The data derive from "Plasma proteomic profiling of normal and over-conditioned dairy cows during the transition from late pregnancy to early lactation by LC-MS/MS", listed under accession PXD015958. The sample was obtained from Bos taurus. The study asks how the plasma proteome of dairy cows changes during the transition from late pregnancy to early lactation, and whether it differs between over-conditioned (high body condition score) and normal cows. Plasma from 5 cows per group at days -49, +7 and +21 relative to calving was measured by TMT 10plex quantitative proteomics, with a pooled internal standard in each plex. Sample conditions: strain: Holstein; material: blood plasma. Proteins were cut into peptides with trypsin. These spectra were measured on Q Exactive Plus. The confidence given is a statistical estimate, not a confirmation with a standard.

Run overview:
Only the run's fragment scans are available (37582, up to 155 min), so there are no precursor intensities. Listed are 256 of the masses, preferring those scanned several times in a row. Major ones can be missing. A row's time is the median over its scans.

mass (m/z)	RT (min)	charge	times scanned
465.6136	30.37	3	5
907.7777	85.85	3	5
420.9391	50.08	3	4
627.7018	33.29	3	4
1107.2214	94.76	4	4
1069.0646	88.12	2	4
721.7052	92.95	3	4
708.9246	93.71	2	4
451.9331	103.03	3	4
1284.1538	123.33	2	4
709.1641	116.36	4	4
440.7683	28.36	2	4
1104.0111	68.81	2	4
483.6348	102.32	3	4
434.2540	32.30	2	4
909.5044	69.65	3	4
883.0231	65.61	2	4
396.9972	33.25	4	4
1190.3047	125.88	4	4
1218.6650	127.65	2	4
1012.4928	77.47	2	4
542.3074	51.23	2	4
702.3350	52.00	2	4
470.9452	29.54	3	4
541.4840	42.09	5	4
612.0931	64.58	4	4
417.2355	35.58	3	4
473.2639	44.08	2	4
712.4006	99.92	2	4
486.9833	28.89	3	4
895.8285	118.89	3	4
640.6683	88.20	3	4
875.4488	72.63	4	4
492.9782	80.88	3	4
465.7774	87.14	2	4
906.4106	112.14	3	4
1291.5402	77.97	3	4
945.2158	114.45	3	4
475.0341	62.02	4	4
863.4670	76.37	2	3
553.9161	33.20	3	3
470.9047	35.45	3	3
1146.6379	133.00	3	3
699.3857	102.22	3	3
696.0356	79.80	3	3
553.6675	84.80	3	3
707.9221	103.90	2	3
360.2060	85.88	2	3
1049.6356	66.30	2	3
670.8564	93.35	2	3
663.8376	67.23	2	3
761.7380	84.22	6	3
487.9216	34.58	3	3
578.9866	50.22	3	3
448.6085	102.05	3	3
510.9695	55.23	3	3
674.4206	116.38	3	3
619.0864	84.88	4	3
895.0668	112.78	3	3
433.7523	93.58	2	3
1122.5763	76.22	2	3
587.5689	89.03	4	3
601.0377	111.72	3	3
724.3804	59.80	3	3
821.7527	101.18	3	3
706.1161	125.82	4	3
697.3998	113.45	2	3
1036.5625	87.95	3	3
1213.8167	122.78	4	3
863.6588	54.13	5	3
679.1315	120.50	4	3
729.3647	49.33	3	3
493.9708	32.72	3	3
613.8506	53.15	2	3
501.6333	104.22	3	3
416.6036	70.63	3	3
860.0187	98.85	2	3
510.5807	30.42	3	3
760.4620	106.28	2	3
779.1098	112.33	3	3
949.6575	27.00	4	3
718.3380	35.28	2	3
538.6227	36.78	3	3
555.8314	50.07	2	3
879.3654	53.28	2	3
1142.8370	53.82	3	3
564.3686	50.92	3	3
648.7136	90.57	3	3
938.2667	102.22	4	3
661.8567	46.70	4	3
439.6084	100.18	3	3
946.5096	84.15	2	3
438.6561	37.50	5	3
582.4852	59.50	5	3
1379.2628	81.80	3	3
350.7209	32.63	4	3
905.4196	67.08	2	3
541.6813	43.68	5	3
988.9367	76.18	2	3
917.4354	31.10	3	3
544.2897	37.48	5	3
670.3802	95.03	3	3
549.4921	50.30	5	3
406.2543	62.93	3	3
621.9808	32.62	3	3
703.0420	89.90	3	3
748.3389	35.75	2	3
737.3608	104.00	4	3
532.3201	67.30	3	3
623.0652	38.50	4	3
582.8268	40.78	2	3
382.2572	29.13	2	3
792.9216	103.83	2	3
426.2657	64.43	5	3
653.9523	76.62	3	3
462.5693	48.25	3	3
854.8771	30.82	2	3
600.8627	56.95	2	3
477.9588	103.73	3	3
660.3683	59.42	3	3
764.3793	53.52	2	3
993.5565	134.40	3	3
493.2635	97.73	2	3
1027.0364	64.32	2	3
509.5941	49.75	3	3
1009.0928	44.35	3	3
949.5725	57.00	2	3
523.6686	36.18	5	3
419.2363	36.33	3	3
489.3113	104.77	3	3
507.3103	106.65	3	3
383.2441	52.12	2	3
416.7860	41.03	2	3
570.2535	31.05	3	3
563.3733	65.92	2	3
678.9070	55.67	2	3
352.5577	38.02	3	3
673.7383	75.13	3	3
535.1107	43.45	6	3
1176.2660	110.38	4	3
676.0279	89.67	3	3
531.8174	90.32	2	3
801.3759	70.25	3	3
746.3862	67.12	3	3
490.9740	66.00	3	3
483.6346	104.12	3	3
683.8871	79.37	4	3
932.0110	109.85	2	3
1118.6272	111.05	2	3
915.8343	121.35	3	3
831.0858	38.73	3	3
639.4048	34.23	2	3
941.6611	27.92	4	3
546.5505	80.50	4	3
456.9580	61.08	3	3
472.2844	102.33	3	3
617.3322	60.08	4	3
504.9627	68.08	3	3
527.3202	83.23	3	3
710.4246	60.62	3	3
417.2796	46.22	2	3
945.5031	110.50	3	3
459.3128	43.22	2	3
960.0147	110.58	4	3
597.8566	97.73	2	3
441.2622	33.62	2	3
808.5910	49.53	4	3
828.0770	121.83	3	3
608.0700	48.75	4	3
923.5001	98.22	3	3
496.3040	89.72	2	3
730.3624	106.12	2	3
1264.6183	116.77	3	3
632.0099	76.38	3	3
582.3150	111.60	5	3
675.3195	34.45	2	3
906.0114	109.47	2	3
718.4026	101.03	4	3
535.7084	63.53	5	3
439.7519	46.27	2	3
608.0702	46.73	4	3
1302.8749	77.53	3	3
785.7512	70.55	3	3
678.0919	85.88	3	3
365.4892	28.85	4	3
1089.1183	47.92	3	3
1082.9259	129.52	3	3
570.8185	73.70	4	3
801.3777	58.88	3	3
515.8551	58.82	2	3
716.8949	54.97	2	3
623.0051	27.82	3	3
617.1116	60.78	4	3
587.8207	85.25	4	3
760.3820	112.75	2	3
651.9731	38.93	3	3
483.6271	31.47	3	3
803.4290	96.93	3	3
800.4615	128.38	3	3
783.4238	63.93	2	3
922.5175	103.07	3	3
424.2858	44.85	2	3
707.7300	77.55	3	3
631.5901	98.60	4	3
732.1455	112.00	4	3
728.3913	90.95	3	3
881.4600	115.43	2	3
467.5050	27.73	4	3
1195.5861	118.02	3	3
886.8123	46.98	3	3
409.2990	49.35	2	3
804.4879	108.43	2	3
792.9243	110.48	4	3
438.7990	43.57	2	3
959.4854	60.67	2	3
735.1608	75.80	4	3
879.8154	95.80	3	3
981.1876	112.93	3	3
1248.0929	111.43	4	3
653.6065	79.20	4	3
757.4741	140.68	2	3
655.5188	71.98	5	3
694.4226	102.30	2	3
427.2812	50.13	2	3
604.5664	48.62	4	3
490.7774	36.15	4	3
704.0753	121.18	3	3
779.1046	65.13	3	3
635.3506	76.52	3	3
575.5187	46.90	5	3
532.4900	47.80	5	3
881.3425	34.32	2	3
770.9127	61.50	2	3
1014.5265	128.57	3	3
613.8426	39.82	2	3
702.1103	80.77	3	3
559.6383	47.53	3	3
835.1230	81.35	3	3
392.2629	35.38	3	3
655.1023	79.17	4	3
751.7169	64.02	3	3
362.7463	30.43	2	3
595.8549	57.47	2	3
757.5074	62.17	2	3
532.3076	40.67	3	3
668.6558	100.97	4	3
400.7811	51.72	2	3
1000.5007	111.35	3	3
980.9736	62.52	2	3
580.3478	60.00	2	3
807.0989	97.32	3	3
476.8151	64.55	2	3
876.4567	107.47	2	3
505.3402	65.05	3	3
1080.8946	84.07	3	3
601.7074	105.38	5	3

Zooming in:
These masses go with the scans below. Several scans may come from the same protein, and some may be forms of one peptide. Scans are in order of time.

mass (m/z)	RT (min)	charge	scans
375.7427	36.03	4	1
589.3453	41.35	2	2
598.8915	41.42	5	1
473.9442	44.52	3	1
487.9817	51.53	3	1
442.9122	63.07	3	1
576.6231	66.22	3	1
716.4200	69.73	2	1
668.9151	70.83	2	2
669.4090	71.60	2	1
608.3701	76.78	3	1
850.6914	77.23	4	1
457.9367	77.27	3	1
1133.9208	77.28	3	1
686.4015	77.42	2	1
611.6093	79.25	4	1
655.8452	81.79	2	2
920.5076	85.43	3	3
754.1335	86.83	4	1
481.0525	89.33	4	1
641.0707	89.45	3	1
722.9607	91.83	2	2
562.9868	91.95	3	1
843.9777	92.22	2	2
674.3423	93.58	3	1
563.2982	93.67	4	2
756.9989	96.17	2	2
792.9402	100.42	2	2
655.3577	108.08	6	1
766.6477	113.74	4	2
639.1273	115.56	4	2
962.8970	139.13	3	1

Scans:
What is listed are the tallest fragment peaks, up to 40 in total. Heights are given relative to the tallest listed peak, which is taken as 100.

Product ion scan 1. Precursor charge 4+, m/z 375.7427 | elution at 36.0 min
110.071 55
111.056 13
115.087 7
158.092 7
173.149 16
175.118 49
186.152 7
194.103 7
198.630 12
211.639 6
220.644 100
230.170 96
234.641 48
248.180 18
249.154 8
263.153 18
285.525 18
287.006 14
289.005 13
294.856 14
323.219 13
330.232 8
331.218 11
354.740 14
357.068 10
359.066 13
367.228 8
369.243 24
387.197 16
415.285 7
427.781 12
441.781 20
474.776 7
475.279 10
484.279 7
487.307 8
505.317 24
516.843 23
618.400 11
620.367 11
Possible peptides:
1. (+229.16)-THGK(+229.16)IEK(+229.16), 98%
From: Serpin A3-7 (SERPINA3-7, A2I7N3)
Peak assignments: 110.071 [imm H], 230.170 [whole tag], 234.641 [b2²⁺], 263.153 [b3²⁺], 294.856 [b4³⁺], 331.218 [b1], 441.781 [b4²⁺], 487.307 [y2-H2O], 505.317 [y2], 516.843 [y5²⁺], 618.400 [y3]

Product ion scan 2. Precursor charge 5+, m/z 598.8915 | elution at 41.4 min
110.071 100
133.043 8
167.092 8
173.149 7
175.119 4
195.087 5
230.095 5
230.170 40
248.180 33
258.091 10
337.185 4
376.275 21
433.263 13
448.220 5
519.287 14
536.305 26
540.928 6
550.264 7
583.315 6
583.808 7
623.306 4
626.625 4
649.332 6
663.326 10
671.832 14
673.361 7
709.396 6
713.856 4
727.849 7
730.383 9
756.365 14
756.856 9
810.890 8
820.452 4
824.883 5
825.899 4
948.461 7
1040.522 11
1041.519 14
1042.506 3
Possible peptides:
1. (+229.16)-YK(+229.16)DGDQC(+57.02)EGHPC(+57.02)LNQGHC(+57.02)K(+229.16), 99%
From: Coagulation factor X (F10, P00743)
Peak assignments: 110.071 [imm H], 133.043 [imm C(cam)], 167.092 [int. GH-CO], 195.087 [int. GH], 230.095 [int. PC(+57.02)-CO], 230.170 [whole tag], 258.091 [int. PC(+57.02)], 337.185 [y3²⁺], 376.275 [y1], 433.263 [b3²⁺], 448.220 [y9³⁺], 519.287 [b5²⁺], 536.305 [y2], 550.264 [b10³⁺], 583.315 [b6²⁺], 623.306 [y8²⁺], 663.326 [b7²⁺], 671.832 [y9²⁺], 673.361 [y3], 727.849 [b8²⁺], 730.383 [y4], 756.365 [b9²⁺], 824.883 [b10²⁺]

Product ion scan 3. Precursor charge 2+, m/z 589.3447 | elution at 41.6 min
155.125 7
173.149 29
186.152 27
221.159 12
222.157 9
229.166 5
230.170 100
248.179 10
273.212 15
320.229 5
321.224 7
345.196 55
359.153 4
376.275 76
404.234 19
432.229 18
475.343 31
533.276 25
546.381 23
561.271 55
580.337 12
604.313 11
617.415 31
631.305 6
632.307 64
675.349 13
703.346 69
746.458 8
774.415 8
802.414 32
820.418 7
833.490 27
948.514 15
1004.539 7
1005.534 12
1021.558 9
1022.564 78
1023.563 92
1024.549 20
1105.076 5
Possible peptides:
1. (+229.16)-DSEAAVK(+229.16), 99%
From: Serpin A3-7 (SERPINA3-7, A2I7N3)
Peak assignments: 230.170 [whole tag], 345.196 [b1], 359.153 [int. SEAA], 376.275 [y1], 404.234 [a2], 432.229 [b2], 475.343 [y2], 533.276 [a3], 546.381 [y3], 561.271 [b3], 580.337 [precursor-H2O²⁺], 604.313 [a4], 617.415 [y4], 632.307 [b4], 675.349 [a5], 703.346 [b5], 746.458 [y5], 774.415 [a6], 802.414 [b6], 833.490 [y6]

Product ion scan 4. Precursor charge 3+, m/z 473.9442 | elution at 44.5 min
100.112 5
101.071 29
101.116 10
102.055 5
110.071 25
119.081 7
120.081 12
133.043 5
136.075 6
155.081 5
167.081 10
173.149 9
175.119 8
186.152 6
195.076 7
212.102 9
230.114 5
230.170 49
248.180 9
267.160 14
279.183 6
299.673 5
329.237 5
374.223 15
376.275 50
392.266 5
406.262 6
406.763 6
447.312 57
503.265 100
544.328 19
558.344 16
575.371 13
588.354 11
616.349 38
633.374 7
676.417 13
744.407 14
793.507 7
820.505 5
Possible peptides:
1. (+229.16)-GSELQTQAK(+229.16), 99%
From: Apolipoprotein A-II (APOA2, P81644)
Peak assignments: 101.071 [imm Q], 102.055 [imm E], 212.102 [int. QT-H2O], 230.114 [int. QT], 230.170 [whole tag], 374.223 [b2], 376.275 [y1], 447.312 [y2], 503.265 [b3], 558.344 [y3-NH3], 575.371 [y3], 588.354 [a4], 616.349 [b4], 676.417 [y4], 744.407 [b5]

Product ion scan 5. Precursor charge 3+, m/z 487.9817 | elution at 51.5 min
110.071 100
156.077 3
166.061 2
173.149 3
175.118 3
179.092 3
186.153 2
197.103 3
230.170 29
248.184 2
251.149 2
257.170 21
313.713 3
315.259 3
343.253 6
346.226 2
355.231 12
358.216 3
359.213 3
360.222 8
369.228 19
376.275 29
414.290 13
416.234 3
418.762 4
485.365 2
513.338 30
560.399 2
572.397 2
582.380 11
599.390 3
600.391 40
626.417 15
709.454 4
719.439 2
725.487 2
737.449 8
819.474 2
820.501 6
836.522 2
Possible peptides:
1. (+229.16)-LAVSHVIHK(+229.16), 99%
From: Serpin A3-7 (SERPINA3-7, A2I7N3)
Peak assignments: 110.071 [imm H], 230.170 [whole tag], 251.149 [int. IH], 257.170 [y2²⁺], 313.713 [y3²⁺], 315.259 [a1], 343.253 [b1], 360.222 [b5-H2O²⁺], 369.228 [b5²⁺], 376.275 [y1], 414.290 [b2], 418.762 [b6²⁺], 485.365 [a3], 513.338 [y2], 572.397 [a4], 582.380 [b4-H2O], 600.391 [b4], 626.417 [y3], 709.454 [a5], 719.439 [b5-H2O], 725.487 [y4], 737.449 [b5], 836.522 [b6]

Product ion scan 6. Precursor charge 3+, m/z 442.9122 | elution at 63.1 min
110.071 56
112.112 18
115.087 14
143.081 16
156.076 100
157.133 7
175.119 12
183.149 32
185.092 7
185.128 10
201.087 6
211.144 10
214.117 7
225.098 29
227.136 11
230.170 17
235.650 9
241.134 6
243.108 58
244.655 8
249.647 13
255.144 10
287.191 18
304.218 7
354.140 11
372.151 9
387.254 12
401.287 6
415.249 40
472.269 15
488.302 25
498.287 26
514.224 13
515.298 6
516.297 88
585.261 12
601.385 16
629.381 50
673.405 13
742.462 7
Possible peptides:
1. (+229.16)-GQTLLAAAESH, 99%
From: Leucine rich alpha-2-glycoprotein 1 (LRG1, A0AAA9TBW3)
Peak assignments: 110.071 [imm H], 115.087 [int. AA-CO], 143.081 [int. AA], 156.076 [y1], 157.133 [int. LA-CO], 185.128 [int. LA], 201.087 [int. AE], 214.117 [int. AAA], 225.098 [y2-H2O], 230.170 [whole tag], 243.108 [y2], 287.191 [b1], 354.140 [y3-H2O], 372.151 [y3], 387.254 [a2], 415.249 [b2], 488.302 [a3], 498.287 [b3-H2O], 514.224 [y5], 516.297 [b3], 585.261 [y6], 601.385 [a4], 629.381 [b4], 742.462 [b5]

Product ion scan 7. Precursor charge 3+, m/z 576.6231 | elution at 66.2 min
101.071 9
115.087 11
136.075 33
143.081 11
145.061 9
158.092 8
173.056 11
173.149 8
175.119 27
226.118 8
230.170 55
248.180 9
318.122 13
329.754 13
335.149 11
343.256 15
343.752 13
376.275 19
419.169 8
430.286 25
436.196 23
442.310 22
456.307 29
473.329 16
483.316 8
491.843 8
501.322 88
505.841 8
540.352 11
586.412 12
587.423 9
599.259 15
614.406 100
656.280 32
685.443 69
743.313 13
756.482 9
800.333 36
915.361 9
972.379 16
Possible peptides:
1. (+229.16)-LSALAAGDGSGYTC(+57.02)R, 99%
From: Alpha-1B-glycoprotein (A1BG, Q2KJF1)
Peak assignments: 115.087 [int. AA-CO], 136.075 [imm Y], 143.081 [int. AA], 145.061 [int. GS], 158.092 [y1-NH3], 173.056 [int. GD], 175.119 [y1], 230.170 [whole tag], 318.122 [y2-NH3], 335.149 [y2], 343.256 [b1], 419.169 [y3-NH3], 430.286 [b2], 436.196 [y3], 473.329 [a3], 483.316 [b3-H2O], 501.322 [b3], 586.412 [a4], 599.259 [y4], 614.406 [b4], 656.280 [y5], 685.443 [b5], 743.313 [y6], 756.482 [b6], 800.333 [y7], 915.361 [y8], 972.379 [y9]

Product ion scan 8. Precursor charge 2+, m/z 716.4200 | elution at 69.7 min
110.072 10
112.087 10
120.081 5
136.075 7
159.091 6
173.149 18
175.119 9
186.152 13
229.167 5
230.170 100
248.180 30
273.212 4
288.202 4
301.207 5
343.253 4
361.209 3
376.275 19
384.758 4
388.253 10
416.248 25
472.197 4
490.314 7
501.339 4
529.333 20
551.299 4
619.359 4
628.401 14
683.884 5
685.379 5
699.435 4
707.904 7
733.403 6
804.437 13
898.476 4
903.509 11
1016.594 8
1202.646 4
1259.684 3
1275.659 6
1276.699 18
Possible peptides:
1. (+229.16)-WLVANENK(+229.16), 99%
From: Leucine rich alpha-2-glycoprotein 1 (LRG1, A0AAA9TBW3)
Peak assignments: 159.091 [imm W], 230.170 [whole tag], 376.275 [y1], 388.253 [a1], 416.248 [b1], 490.314 [y2], 501.339 [a2], 529.333 [b2], 619.359 [y3], 628.401 [b3], 699.435 [b4], 707.904 [precursor-NH3²⁺], 733.403 [y4], 804.437 [y5], 903.509 [y6], 1016.594 [y7]

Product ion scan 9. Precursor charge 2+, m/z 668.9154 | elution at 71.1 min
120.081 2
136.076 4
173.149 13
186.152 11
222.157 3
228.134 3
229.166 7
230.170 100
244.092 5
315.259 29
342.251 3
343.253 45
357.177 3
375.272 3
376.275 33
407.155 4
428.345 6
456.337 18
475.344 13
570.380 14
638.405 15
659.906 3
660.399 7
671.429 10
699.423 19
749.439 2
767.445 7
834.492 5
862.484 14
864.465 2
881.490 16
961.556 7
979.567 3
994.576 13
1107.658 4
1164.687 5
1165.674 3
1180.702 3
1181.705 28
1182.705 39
Possible peptides:
1. (+229.16)-LINEYVK(+229.16), 99%
From: Serpin A3-7 (SERPINA3-7, A2I7N3)
Peak assignments: 136.076 [imm Y], 228.134 [int. IN], 230.170 [whole tag], 244.092 [int. NE], 315.259 [a1], 343.253 [b1], 357.177 [int. INE], 376.275 [y1], 407.155 [int. NEY], 428.345 [a2], 456.337 [b2], 475.344 [y2], 570.380 [b3], 638.405 [y3], 659.906 [precursor-H2O²⁺], 660.399 [precursor-NH3²⁺], 671.429 [a4], 699.423 [b4], 749.439 [y4-H2O], 767.445 [y4], 834.492 [a5], 862.484 [b5], 864.465 [y5-NH3], 881.490 [y5], 961.556 [b6], 994.576 [y6]

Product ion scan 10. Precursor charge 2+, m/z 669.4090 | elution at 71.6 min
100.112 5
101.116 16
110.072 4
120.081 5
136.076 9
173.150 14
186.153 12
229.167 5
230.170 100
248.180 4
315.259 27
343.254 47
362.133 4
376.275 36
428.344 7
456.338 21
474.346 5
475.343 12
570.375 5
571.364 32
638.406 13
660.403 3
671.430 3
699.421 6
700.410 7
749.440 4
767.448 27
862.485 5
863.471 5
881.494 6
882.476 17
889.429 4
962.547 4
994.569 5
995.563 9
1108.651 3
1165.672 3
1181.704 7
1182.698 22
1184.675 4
Compared with scan 9, the neutral mass is about 0.99 Da heavier. Shared peaks include that scan's b1, b2, y1, y2, y3 and y4. Moved by the same mass: scan 9's b3 to 571.364, b4 to 700.410, b5 to 863.471, b6 to 962.547, y5 to 882.476.
Possible peptides:
1. (+229.16)-LIN(+0.98)EYVK(+229.16), 99%
From: Serpin A3-7 (SERPINA3-7, A2I7N3)
Peak assignments: 136.076 [imm Y], 230.170 [whole tag], 315.259 [a1], 343.254 [b1], 376.275 [y1], 428.344 [a2], 456.338 [b2], 475.343 [y2], 571.364 [b3], 638.406 [y3], 660.403 [precursor-H2O²⁺], 700.410 [b4], 749.440 [y4-H2O], 767.448 [y4], 863.471 [b5], 882.476 [y5], 962.547 [b6], 995.563 [y6]

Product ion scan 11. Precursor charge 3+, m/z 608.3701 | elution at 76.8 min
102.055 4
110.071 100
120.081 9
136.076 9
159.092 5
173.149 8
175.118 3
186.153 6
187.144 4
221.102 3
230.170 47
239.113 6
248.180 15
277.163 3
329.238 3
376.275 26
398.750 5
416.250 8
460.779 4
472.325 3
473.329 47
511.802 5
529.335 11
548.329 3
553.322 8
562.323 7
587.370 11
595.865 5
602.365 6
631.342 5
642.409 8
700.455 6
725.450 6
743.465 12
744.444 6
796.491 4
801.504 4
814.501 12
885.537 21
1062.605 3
Possible peptides:
1. (+229.16)-WILTAAHTINPK(+229.16), 99%
From: Complement C1r subcomponent (C1R, A0A3Q1MGP1)
Peak assignments: 110.071 [imm H], 159.092 [imm W], 221.102 [int. HT-H2O], 230.170 [whole tag], 239.113 [int. HT], 376.275 [y1], 416.250 [b1], 460.779 [y6-H2O²⁺], 473.329 [y2], 511.802 [b7²⁺], 529.335 [b2], 553.322 [b8-H2O²⁺], 562.323 [b8²⁺], 587.370 [y3], 602.365 [precursor-H2O³⁺], 642.409 [b3], 700.455 [y4], 725.450 [b4-H2O], 743.465 [b4], 796.491 [b5-H2O], 801.504 [y5], 814.501 [b5], 885.537 [b6]

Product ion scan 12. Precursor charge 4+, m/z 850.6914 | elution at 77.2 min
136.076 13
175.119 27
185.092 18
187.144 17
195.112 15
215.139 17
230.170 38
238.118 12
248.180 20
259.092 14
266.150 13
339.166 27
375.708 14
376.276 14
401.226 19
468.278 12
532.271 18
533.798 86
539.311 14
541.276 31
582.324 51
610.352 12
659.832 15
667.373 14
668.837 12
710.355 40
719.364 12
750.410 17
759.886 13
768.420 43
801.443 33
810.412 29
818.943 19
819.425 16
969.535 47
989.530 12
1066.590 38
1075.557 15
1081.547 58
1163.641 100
Possible peptides:
1. (+229.16)-THAAGTPSEPSATVTIEELDPPPAPTLTVDR, 99%
From: Alpha-1B-glycoprotein (A1BG, Q2KJF1)
Peak assignments: 175.119 [y1], 185.092 [int. PS], 187.144 [int. TI-CO], 195.112 [y3²⁺], 215.139 [int. TI], 230.170 [whole tag], 259.092 [int. EE], 266.150 [int. PPA], 375.708 [b6-H2O²⁺], 401.226 [y7²⁺], 468.278 [b2], 532.271 [b9-H2O²⁺], 533.798 [y10²⁺], 539.311 [b3], 541.276 [b9²⁺], 582.324 [y11²⁺], 610.352 [b4], 659.832 [b12-H2O²⁺], 667.373 [b5], 668.837 [b12²⁺], 710.355 [b13-H2O²⁺], 719.364 [b13²⁺], 750.410 [b6-H2O], 759.886 [b14-H2O²⁺], 768.420 [b6], 801.443 [y7], 810.412 [b15-H2O²⁺], 819.425 [b15²⁺], 969.535 [y9], 1066.590 [y10], 1081.547 [b9], 1163.641 [y11]

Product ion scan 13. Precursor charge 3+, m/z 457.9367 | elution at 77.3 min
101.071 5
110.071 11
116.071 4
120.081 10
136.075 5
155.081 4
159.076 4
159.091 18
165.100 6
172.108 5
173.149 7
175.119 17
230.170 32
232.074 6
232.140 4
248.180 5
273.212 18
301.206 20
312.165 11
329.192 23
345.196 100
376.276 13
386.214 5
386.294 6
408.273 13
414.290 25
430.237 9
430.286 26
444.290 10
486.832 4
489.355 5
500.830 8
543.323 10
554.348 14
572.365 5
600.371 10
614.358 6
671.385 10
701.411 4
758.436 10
Possible peptides:
1. (+229.16)-ALWTGALTPGR, 99%
From: Alpha-1B-glycoprotein (A1BG, Q2KJF1)
Peak assignments: 155.081 [int. PG], 159.076 [int. TG], 159.091 [imm W], 165.100 [y3²⁺], 175.119 [y1], 230.170 [whole tag], 232.140 [y2], 273.212 [a1], 301.206 [b1], 312.165 [y3-NH3], 329.192 [y3], 386.294 [a2], 414.290 [b2], 430.237 [y4], 543.323 [y5], 600.371 [b3], 614.358 [y6], 671.385 [y7], 701.411 [b4], 758.436 [b5]

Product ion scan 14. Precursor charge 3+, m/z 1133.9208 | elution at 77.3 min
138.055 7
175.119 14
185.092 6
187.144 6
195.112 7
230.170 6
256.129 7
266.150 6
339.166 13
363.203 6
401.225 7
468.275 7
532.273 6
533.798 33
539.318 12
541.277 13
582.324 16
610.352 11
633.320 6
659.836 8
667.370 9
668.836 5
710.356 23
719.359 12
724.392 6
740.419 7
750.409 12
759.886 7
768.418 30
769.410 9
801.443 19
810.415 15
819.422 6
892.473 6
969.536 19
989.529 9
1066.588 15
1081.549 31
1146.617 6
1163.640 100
Same neutral mass as scan 12, at another charge and at about the same time. The peaks in common include that scan's y3²⁺, y7, y7²⁺, y9, y10, y10²⁺, y11 and y11²⁺.
Possible peptides:
1. (+229.16)-THAAGTPSEPSATVTIEELDPPPAPTLTVDR, 99%
From: Alpha-1B-glycoprotein (A1BG, Q2KJF1)
Peak assignments: 175.119 [y1], 185.092 [int. PS], 195.112 [y3²⁺], 230.170 [whole tag], 256.129 [int. GTP], 266.150 [int. PPA], 363.203 [int. PPPA], 401.225 [y7²⁺], 468.275 [b2], 532.273 [b9-H2O²⁺], 533.798 [y10²⁺], 539.318 [b3], 541.277 [b9²⁺], 582.324 [y11²⁺], 610.352 [b4], 633.320 [b11²⁺], 659.836 [b12-H2O²⁺], 667.370 [b5], 668.836 [b12²⁺], 710.356 [b13-H2O²⁺], 719.359 [b13²⁺], 740.419 [a6], 750.409 [b6-H2O], 759.886 [b14-H2O²⁺], 768.418 [b6], 801.443 [y7], 810.415 [b15-H2O²⁺], 819.422 [b15²⁺], 969.536 [y9], 1066.588 [y10], 1081.549 [b9], 1146.617 [y11-NH3], 1163.640 [y11]

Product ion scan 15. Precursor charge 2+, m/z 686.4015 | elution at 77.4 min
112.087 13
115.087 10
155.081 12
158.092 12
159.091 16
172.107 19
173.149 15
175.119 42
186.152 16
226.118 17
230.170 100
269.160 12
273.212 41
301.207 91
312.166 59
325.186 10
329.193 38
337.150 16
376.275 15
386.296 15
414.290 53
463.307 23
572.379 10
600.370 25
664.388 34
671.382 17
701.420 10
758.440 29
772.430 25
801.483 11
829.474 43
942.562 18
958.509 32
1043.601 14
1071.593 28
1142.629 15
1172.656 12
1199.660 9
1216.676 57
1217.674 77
The same neutral mass as scan 13, at another charge and at about the same time. Shared peaks include scan 13's b1, b2, b3, b4, b5, y1, y3 and y7.
Possible peptides:
1. (+229.16)-ALWTGALTPGR, 99%
From: Alpha-1B-glycoprotein (A1BG, Q2KJF1)
Peak assignments: 112.087 [imm R-NH3], 155.081 [int. PG], 158.092 [y1-NH3], 159.091 [imm W], 175.119 [y1], 230.170 [whole tag], 273.212 [a1], 301.207 [b1], 312.166 [y3-NH3], 329.193 [y3], 386.296 [a2], 414.290 [b2], 572.379 [a3], 600.370 [b3], 671.382 [y7], 701.420 [b4], 758.440 [b5], 772.430 [y8], 801.483 [a6], 829.474 [b6], 942.562 [b7], 958.509 [y9], 1043.601 [b8], 1071.593 [y10]

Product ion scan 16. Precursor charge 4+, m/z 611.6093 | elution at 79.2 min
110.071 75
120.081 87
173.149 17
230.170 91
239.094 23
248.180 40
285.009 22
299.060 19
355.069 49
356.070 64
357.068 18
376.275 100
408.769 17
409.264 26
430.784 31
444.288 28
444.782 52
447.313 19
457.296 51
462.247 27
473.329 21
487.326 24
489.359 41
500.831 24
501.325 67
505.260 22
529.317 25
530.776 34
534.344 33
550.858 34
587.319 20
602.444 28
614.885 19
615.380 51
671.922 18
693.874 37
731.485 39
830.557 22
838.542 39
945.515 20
Possible peptides: no peptide assigned

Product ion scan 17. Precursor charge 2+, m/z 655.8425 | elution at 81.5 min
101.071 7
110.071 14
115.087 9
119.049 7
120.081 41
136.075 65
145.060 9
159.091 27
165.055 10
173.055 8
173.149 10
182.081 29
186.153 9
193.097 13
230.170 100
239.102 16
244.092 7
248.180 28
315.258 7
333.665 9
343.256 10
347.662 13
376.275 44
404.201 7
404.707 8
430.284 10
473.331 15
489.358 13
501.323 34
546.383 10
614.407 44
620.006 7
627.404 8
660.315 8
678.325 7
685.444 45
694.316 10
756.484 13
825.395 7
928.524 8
Against scan 7, this peptide measures about 417.18 Da lighter. Recurring here: scan 7's b1, b2, b3, b4, b5 and b6. Moved by the same mass: that scan's y4 to 182.081 (y1 here), y5 to 239.102 (y2 here).
Possible peptides:
1. (+229.16)-LSALAAGDGSGY, 99%
From: Alpha-1B-glycoprotein (A1BG, Q2KJF1)
Peak assignments: 136.075 [imm Y], 182.081 [y1], 230.170 [whole tag], 239.102 [y2], 244.092 [int. AGD], 315.258 [a1], 343.256 [b1], 430.284 [b2], 473.331 [a3], 501.323 [b3], 614.407 [b4], 685.444 [b5], 756.484 [b6], 928.524 [b8]

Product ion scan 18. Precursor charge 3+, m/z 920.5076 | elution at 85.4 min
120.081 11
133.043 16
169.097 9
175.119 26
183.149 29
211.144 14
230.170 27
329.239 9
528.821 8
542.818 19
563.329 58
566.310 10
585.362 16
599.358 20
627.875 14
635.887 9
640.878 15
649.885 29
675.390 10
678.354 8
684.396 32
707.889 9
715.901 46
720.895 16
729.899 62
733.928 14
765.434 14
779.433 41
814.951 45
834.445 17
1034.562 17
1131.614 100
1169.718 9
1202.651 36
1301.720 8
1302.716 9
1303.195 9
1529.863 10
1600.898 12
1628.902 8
Possible peptides:
1. (+229.16)-VLRPGSSASLTC(+57.02)VAPLSGVDFQLR, 99%
From: Alpha-1B-glycoprotein (A1BG, Q2KJF1)
Peak assignments: 120.081 [imm F], 133.043 [imm C(cam)], 169.097 [int. AP], 175.119 [y1], 183.149 [int. PL-CO], 211.144 [int. PL], 230.170 [whole tag], 329.239 [b1], 542.818 [b9²⁺], 563.329 [y4], 566.310 [y10²⁺], 599.358 [b10²⁺], 640.878 [b11-H2O²⁺], 649.885 [b11²⁺], 678.354 [y5], 720.895 [b12-H2O²⁺], 729.899 [b12²⁺], 779.433 [b13²⁺], 814.951 [b14²⁺], 834.445 [y7], 1034.562 [y9], 1131.614 [y10], 1202.651 [y11], 1301.720 [y12], 1302.716 [y12 isotope], 1600.898 [a14], 1628.902 [b14]

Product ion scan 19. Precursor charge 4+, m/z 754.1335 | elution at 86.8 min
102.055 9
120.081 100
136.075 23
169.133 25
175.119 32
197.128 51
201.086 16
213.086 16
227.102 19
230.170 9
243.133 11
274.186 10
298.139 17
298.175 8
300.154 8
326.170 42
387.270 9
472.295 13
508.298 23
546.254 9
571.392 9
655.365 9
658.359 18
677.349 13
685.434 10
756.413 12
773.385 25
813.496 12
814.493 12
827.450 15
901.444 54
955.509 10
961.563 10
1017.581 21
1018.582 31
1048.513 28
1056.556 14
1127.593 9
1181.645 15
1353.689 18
Possible peptides:
1. (+229.16)-LEGEDQFLEVAEAPEATQATFPVHR, 99%
From: Alpha-1B-glycoprotein (A1BG, Q2KJF1)
Peak assignments: 102.055 [imm E], 120.081 [imm F], 169.133 [int. PV-CO], 175.119 [y1], 197.128 [int. PV], 201.086 [int. AE], 227.102 [int. PE], 230.170 [whole tag], 243.133 [int. LE], 298.139 [int. EAP], 300.154 [int. EVA], 472.295 [b2], 508.298 [y4], 655.365 [y5], 658.359 [b4], 677.349 [y12²⁺], 756.413 [y6], 773.385 [b5], 827.450 [y7], 901.444 [b6], 955.509 [y8], 1048.513 [b7], 1056.556 [y9], 1127.593 [y10], 1353.689 [y12]

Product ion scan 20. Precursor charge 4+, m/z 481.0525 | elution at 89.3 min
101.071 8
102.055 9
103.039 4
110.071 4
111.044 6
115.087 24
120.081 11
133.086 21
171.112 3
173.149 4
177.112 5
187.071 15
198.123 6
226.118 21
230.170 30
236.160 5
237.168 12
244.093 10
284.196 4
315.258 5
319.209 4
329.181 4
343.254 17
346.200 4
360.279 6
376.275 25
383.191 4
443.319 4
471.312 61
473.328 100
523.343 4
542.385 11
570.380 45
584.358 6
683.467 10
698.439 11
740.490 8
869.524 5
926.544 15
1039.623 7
Possible peptides:
1. (+229.16)-LQVLGEGLLAPQPK(+229.16), 99%
From: Leucine rich alpha-2-glycoprotein 1 (LRG1, A0AAA9TBW3)
Peak assignments: 101.071 [imm Q], 102.055 [imm E], 171.112 [int. LG], 187.071 [int. GE], 198.123 [int. PQ-CO], 226.118 [int. PQ], 230.170 [whole tag], 237.168 [y2²⁺], 244.093 [int. GEG], 284.196 [int. GLL], 315.258 [a1], 343.254 [b1], 376.275 [y1], 443.319 [a2], 471.312 [b2], 473.328 [y2], 542.385 [a3], 570.380 [b3], 584.358 [y3-NH3], 683.467 [b4], 698.439 [y4], 740.490 [b5], 869.524 [b6], 926.544 [b7]

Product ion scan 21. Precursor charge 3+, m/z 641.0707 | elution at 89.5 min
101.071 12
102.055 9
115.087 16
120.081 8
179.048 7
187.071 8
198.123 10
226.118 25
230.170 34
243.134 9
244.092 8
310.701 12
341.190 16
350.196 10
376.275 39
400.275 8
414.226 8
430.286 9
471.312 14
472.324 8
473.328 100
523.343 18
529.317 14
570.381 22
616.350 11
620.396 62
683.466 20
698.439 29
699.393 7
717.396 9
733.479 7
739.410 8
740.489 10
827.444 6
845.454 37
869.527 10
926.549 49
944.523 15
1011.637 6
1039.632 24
The same neutral mass as scan 20, at another charge and at about the same time. Shared peaks include scan 20's b3, b4, b5, b6, b7, y1, y2 and y4.
Possible peptides:
1. (+229.16)-LQVLGEGLLAPQPK(+229.16), 99%
From: Leucine rich alpha-2-glycoprotein 1 (LRG1, A0AAA9TBW3)
Peak assignments: 101.071 [imm Q], 102.055 [imm E], 187.071 [int. GE], 198.123 [int. PQ-CO], 226.118 [int. PQ], 230.170 [whole tag], 244.092 [int. GEG], 376.275 [y1], 471.312 [b2], 473.328 [y2], 570.381 [b3], 683.466 [b4], 698.439 [y4], 740.489 [b5], 869.527 [b6], 926.549 [b7], 1011.637 [a8], 1039.632 [b8]
Probably mixed in: (+229.16)-VAESTQVLELPFK(+229.16) [z=3] - 400.275 [b2], 523.343 [y2], 529.317 [b3], 616.350 [b4], 620.396 [y3], 717.396 [b5], 733.479 [y4], 845.454 [b6], 944.523 [b7]

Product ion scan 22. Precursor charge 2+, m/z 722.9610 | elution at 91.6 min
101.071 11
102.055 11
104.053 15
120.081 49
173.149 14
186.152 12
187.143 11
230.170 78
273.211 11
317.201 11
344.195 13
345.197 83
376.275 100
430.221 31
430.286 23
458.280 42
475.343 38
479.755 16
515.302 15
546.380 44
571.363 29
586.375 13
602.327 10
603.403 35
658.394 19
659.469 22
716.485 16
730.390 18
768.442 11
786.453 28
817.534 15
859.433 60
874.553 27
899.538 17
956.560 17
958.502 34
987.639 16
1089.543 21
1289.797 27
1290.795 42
Possible peptides:
1. (+229.16)-DILSQLGIK(+229.16), 99%
From: Serpin A3-7 (SERPINA3-7, A2I7N3)
Peak assignments: 101.071 [imm Q], 230.170 [whole tag], 317.201 [a1], 345.197 [b1], 376.275 [y1], 430.286 [a2], 458.280 [b2], 546.380 [y3], 571.363 [b3], 658.394 [b4], 659.469 [y4], 768.442 [b5-H2O], 786.453 [b5], 874.553 [y6], 899.538 [b6], 956.560 [b7], 987.639 [y7]
Probably mixed in: (+229.16)-SPTSQEVMFLTIQVK(+229.16) [z=3] - 475.343 [y2], 515.302 [b3], 603.403 [y3], 716.485 [y4], 730.390 [b5], 817.534 [y5], 859.433 [b6], 958.502 [b7], 1089.543 [b8]

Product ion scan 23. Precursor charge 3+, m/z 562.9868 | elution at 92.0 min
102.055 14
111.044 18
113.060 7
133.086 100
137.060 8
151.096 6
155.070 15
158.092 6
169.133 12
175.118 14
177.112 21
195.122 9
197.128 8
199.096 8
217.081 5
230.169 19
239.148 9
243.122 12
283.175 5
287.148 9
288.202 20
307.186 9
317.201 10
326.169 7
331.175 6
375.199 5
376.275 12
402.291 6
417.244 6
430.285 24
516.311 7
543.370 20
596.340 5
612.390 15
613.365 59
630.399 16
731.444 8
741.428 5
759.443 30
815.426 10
Possible peptides:
1. (+229.16)-SLLSELSDPVELR, 99%
From: Alpha-1B-glycoprotein (A1BG, Q2KJF1)
Peak assignments: 102.055 [imm E], 158.092 [y1-NH3], 169.133 [int. PV-CO], 175.118 [y1], 197.128 [int. PV], 217.081 [int. SE], 230.169 [whole tag], 288.202 [y2], 307.186 [y5²⁺], 317.201 [b1], 326.169 [int. PVE], 402.291 [a2], 417.244 [y3], 430.285 [b2], 516.311 [y4], 543.370 [b3], 596.340 [y5-NH3], 612.390 [b4-H2O], 613.365 [y5], 630.399 [b4], 731.444 [a5], 741.428 [b5-H2O], 759.443 [b5], 815.426 [y7]

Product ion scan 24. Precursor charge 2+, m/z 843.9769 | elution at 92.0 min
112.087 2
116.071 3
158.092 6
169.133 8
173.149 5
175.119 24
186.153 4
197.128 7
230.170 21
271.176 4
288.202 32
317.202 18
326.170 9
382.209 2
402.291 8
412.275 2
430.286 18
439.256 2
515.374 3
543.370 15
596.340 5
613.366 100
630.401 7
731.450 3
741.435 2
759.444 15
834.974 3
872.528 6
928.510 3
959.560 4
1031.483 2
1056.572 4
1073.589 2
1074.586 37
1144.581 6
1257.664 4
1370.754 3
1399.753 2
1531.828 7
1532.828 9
The same neutral mass as scan 23, in a different charge state and at about the same time. Shared peaks include that scan's b1, b2, b3, b4, b5, y1, y2 and y5.
Possible peptides:
1. (+229.16)-SLLSELSDPVELR, 99%
From: Alpha-1B-glycoprotein (A1BG, Q2KJF1)
Peak assignments: 112.087 [imm R-NH3], 158.092 [y1-NH3], 169.133 [int. PV-CO], 175.119 [y1], 197.128 [int. PV], 230.170 [whole tag], 271.176 [y2-NH3], 288.202 [y2], 317.202 [b1], 326.170 [int. PVE], 402.291 [a2], 412.275 [b2-H2O], 430.286 [b2], 439.256 [int. PVEL], 515.374 [a3], 543.370 [b3], 596.340 [y5-NH3], 613.366 [y5], 630.401 [b4], 731.450 [a5], 741.435 [b5-H2O], 759.444 [b5], 834.974 [precursor-H2O²⁺], 872.528 [b6], 928.510 [y8], 959.560 [b7], 1056.572 [b8-H2O], 1074.586 [b8], 1144.581 [y10], 1257.664 [y11], 1370.754 [y12], 1399.753 [b11]

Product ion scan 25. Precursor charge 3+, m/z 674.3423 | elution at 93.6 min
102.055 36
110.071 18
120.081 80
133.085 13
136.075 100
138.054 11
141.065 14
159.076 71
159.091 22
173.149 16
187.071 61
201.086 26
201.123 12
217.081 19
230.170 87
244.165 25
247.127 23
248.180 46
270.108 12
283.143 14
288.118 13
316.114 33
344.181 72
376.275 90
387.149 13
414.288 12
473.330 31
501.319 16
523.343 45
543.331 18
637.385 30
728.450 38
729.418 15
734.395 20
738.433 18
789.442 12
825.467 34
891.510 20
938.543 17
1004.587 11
Possible peptides:
1. DAEAFYASEVLSTNFK(+229.16), 99%
From: Serpin A3-7 (SERPINA3-7, A2I7N3)
Peak assignments: 102.055 [imm E], 120.081 [imm F], 136.075 [imm Y], 159.076 [a2], 187.071 [b2], 201.086 [int. AE], 201.123 [int. LS], 217.081 [int. SE], 230.170 [whole tag], 288.118 [a3], 316.114 [b3], 376.275 [y1], 387.149 [b4], 523.343 [y2], 637.385 [y3], 738.433 [y4], 825.467 [y5], 938.543 [y6]

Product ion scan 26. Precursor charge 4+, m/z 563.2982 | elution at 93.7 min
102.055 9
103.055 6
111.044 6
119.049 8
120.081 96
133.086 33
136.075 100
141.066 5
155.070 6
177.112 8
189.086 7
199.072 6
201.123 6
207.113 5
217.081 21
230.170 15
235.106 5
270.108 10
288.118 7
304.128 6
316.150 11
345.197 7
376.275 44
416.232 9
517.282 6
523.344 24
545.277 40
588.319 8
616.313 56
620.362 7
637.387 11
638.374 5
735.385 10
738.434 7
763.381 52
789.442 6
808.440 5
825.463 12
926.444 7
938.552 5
Relative to scan 25, this peptide measures about 229.16 Da heavier. Recurring here: that scan's y1, y2, y3, y4, y5 and y6. Shifted by that mass: that scan's b2 to 416.232, b3 to 545.277, b4 to 616.313.
Possible peptides:
1. (+229.16)-DAEAFYASEVLSTNFK(+229.16), 99%
From: Serpin A3-7 (SERPINA3-7, A2I7N3)
Peak assignments: 102.055 [imm E], 120.081 [imm F], 136.075 [imm Y], 189.086 [int. ST], 199.072 [int. SE-H2O], 201.123 [int. LS], 207.113 [int. YA-CO], 217.081 [int. SE], 230.170 [whole tag], 235.106 [int. YA], 270.108 [int. ASE-H2O], 288.118 [int. ASE], 316.150 [int. SEV], 345.197 [b1], 376.275 [y1], 416.232 [b2], 517.282 [a3], 523.344 [y2], 545.277 [b3], 588.319 [a4], 616.313 [b4], 620.362 [y3-NH3], 637.387 [y3], 735.385 [a5], 738.434 [y4], 763.381 [b5], 808.440 [y5-NH3], 825.463 [y5], 926.444 [b6], 938.552 [y6]

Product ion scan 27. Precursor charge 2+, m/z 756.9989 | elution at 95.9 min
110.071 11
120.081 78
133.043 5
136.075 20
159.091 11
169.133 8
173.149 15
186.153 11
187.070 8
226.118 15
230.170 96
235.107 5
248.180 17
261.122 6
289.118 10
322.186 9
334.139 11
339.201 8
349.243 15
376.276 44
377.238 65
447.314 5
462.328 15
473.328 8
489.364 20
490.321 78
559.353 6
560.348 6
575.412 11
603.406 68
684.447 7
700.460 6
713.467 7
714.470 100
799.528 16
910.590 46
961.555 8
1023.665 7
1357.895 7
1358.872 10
Possible peptides:
1. (+229.16)-FLLPVPQLK(+229.16), 99%
From: Leucine rich alpha-2-glycoprotein 1 (LRG1, A0AAA9TBW3)
Peak assignments: 120.081 [imm F], 226.118 [int. PQ], 230.170 [whole tag], 339.201 [int. PQL], 349.243 [a1], 376.276 [y1], 377.238 [b1], 462.328 [a2], 489.364 [y2], 490.321 [b2], 575.412 [a3], 603.406 [b3], 700.460 [b4], 714.470 [y4], 799.528 [b5], 910.590 [y6], 1023.665 [y7]

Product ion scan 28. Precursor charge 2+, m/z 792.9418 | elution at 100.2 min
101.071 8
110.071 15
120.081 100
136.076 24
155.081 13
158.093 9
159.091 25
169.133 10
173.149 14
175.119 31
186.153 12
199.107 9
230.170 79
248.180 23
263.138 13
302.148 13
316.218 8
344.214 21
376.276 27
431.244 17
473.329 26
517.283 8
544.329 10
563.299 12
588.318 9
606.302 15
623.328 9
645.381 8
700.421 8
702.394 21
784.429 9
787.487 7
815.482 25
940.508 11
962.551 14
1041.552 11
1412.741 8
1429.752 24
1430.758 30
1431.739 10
Possible peptides:
1. (+229.16)-NSLTGLFPGFFR, 99%
From: Leucine rich alpha-2-glycoprotein 1 (LRG1, A0AAA9TBW3)
Peak assignments: 120.081 [imm F], 155.081 [int. PG], 158.093 [y1-NH3], 175.119 [y1], 230.170 [whole tag], 302.148 [int. FPG], 316.218 [a1], 344.214 [b1], 431.244 [b2], 544.329 [b3], 606.302 [y5-NH3], 623.328 [y5], 645.381 [b4], 702.394 [b5], 784.429 [precursor-NH3²⁺], 787.487 [a6], 815.482 [b6], 940.508 [y8], 962.551 [b7], 1041.552 [y9]

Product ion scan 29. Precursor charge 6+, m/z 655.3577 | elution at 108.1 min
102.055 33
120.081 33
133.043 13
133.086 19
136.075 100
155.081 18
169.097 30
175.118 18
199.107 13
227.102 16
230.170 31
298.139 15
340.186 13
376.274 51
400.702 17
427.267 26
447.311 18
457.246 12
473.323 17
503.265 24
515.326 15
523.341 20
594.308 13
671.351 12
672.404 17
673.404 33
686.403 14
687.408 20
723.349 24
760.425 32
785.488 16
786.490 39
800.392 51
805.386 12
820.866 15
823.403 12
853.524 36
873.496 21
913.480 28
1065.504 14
Possible peptides:
1. (+229.16)-DSAPAELVLSDGTLPAPELSAEPAILSPTPGALVQLR via the M+2 peak, 60%
From: Alpha-1B-glycoprotein (A1BG, Q2KJF1), if the peptide is right
Peak assignments: 102.055 [imm E], 175.118 [y1], 230.170 [whole tag], 298.139 [int. PAE], 340.186 [int. PEL], 427.267 [y8²⁺], 503.265 [b3], 515.326 [y4], 671.351 [b5], 800.392 [b6], 853.524 [y8], 913.480 [b7]

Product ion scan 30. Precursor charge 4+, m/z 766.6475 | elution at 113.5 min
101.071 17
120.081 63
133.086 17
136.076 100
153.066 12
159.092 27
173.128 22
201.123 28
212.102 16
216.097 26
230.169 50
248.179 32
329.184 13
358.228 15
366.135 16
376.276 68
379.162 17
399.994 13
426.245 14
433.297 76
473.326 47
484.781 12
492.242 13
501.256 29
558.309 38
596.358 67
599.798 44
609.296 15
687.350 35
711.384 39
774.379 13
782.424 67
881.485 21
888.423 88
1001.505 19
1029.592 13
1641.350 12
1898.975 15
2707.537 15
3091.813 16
Possible peptides:
1. (+229.16)-QAEESNLQSLVSQYFQTVADYGK(+229.16), 99%
From: Apolipoprotein A-II (APOA2, P81644)
Peak assignments: 101.071 [imm Q], 120.081 [imm F], 136.076 [imm Y], 173.128 [int. SL-CO], 201.123 [int. SL], 216.097 [int. QS], 230.169 [whole tag], 329.184 [int. LQS], 358.228 [b1], 376.276 [y1], 379.162 [int. SQY], 433.297 [y2], 558.309 [b3], 596.358 [y3], 687.350 [b4], 711.384 [y4], 774.379 [b5], 782.424 [y5], 881.485 [y6], 888.423 [b6], 1001.505 [b7]

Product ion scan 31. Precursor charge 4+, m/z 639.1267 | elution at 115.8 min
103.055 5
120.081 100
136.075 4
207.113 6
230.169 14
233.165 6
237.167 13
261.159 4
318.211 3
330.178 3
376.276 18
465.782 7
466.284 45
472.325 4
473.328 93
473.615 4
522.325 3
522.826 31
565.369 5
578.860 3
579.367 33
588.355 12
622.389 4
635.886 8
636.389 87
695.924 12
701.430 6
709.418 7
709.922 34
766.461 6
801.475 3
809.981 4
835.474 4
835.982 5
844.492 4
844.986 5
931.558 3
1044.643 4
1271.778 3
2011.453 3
Possible peptides:
1. (+229.16)-K(+229.16)AGTDLLNFLSSFIDPK(+229.16), 99%
From: Apolipoprotein A-II (APOA2, P81644)
Peak assignments: 120.081 [imm F], 230.169 [whole tag], 233.165 [int. FL-CO], 237.167 [y2²⁺], 261.159 [int. FL], 376.276 [y1], 466.284 [b5²⁺], 473.328 [y2], 522.826 [b6²⁺], 579.367 [b7²⁺], 588.355 [y3], 636.389 [b8²⁺], 709.922 [b9²⁺], 766.461 [b10²⁺], 801.475 [b11-NH3²⁺], 809.981 [b11²⁺], 844.492 [b12-H2O²⁺], 844.986 [b12-NH3²⁺], 931.558 [b5], 1044.643 [b6], 1271.778 [b8]

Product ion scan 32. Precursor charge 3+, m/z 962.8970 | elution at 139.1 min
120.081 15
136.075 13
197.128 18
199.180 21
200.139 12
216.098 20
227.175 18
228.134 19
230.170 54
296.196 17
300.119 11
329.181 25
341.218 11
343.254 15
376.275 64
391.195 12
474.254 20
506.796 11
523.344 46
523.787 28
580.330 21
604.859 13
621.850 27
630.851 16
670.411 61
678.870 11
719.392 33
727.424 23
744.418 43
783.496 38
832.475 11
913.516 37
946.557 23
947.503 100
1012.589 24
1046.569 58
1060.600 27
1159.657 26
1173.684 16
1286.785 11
Possible peptides:
1. (+229.16)-LFNDLDVLTNLILLNYIFFK(+229.16), 99%
From: Serpin A3-7 (SERPINA3-7, A2I7N3)
Peak assignments: 120.081 [imm F], 136.075 [imm Y], 199.180 [int. LI-CO], 200.139 [int. NL-CO], 216.098 [int. TN], 227.175 [int. LI], 228.134 [int. NL], 230.170 [whole tag], 329.181 [int. LTN], 341.218 [int. NLI], 343.254 [b1], 376.275 [y1], 391.195 [int. LNY], 523.344 [y2], 670.411 [y3], 719.392 [b4], 783.496 [y4], 832.475 [b5], 946.557 [y5], 947.503 [b6], 1046.569 [b7], 1060.600 [y6], 1159.657 [b8], 1173.684 [y7]

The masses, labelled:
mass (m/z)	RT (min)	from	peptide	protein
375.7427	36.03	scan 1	(+229.16)-THGK(+229.16)IEK(+229.16)	SERPINA3-7
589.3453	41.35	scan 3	(+229.16)-DSEAAVK(+229.16)	SERPINA3-7
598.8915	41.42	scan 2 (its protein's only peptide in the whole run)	(+229.16)-YK(+229.16)DGDQC(+57.02)EGHPC(+57.02)LNQGHC(+57.02)K(+229.16)	F10 (rests on one peptide)
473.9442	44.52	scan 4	(+229.16)-GSELQTQAK(+229.16)	APOA2
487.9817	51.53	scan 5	(+229.16)-LAVSHVIHK(+229.16)	SERPINA3-7
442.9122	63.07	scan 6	(+229.16)-GQTLLAAAESH	LRG1
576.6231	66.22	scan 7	(+229.16)-LSALAAGDGSGYTC(+57.02)R	A1BG
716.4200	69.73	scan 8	(+229.16)-WLVANENK(+229.16)	LRG1
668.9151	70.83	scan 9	(+229.16)-LINEYVK(+229.16)	SERPINA3-7
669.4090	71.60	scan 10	(+229.16)-LIN(+0.98)EYVK(+229.16)	SERPINA3-7
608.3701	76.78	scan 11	(+229.16)-WILTAAHTINPK(+229.16)	C1R
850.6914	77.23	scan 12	(+229.16)-THAAGTPSEPSATVTIEELDPPPAPTLTVDR	A1BG
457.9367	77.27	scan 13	(+229.16)-ALWTGALTPGR	A1BG
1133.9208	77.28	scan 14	(+229.16)-THAAGTPSEPSATVTIEELDPPPAPTLTVDR	A1BG
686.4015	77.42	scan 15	(+229.16)-ALWTGALTPGR	A1BG
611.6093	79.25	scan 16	unlabelled	-
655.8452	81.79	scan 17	(+229.16)-LSALAAGDGSGY	A1BG
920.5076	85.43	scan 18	(+229.16)-VLRPGSSASLTC(+57.02)VAPLSGVDFQLR	A1BG
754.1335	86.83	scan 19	(+229.16)-LEGEDQFLEVAEAPEATQATFPVHR	A1BG
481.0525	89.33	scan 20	(+229.16)-LQVLGEGLLAPQPK(+229.16)	LRG1
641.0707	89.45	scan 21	(+229.16)-LQVLGEGLLAPQPK(+229.16)	LRG1
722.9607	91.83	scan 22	(+229.16)-DILSQLGIK(+229.16)	SERPINA3-7
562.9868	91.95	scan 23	(+229.16)-SLLSELSDPVELR	A1BG
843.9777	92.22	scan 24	(+229.16)-SLLSELSDPVELR	A1BG
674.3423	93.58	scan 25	DAEAFYASEVLSTNFK(+229.16)	SERPINA3-7
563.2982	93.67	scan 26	(+229.16)-DAEAFYASEVLSTNFK(+229.16)	SERPINA3-7
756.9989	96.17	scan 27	(+229.16)-FLLPVPQLK(+229.16)	LRG1
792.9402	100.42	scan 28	(+229.16)-NSLTGLFPGFFR	LRG1
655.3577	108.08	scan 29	(+229.16)-DSAPAELVLSDGTLPAPELSAEPAILSPTPGALVQLR via the M+2 peak (uncertain)	A1BG, if the peptide is right
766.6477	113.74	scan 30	(+229.16)-QAEESNLQSLVSQYFQTVADYGK(+229.16)	APOA2
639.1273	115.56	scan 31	(+229.16)-K(+229.16)AGTDLLNFLSSFIDPK(+229.16)	APOA2
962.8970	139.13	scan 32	(+229.16)-LFNDLDVLTNLILLNYIFFK(+229.16)	SERPINA3-7

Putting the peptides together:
- Scans 1, 3, 5, 9, 10, 22, 25, 26 and 32: 7 peptides of Serpin A3-7 (SERPINA3-7, A2I7N3). These scans cover residues 153-182, 185-211, 322-330 and 348-356 of its 417 residues.
- Scans 4, 30 and 31: 3 peptides of Apolipoprotein A-II (APOA2, P81644). These scans cover residues 24-46, 54-62 and 78-94 of its 100 residues.
- Scans 6, 8, 20, 21, 27 and 28: 5 peptides of Leucine rich alpha-2-glycoprotein 1 (LRG1, A0AAA9TBW3). These scans cover residues 123-131, 138-149, 236-249, 325-332 and 349-359 of its 359 residues.
- Scans 7, 12, 13, 14, 15, 17, 18, 19, 23 and 24: 7 peptides of Alpha-1B-glycoprotein (A1BG, Q2KJF1). These scans cover residues 155-179, 189-219, 224-247, 269-283, 415-425 and 487-499 of its 503 residues. Scan 29 may belong here too.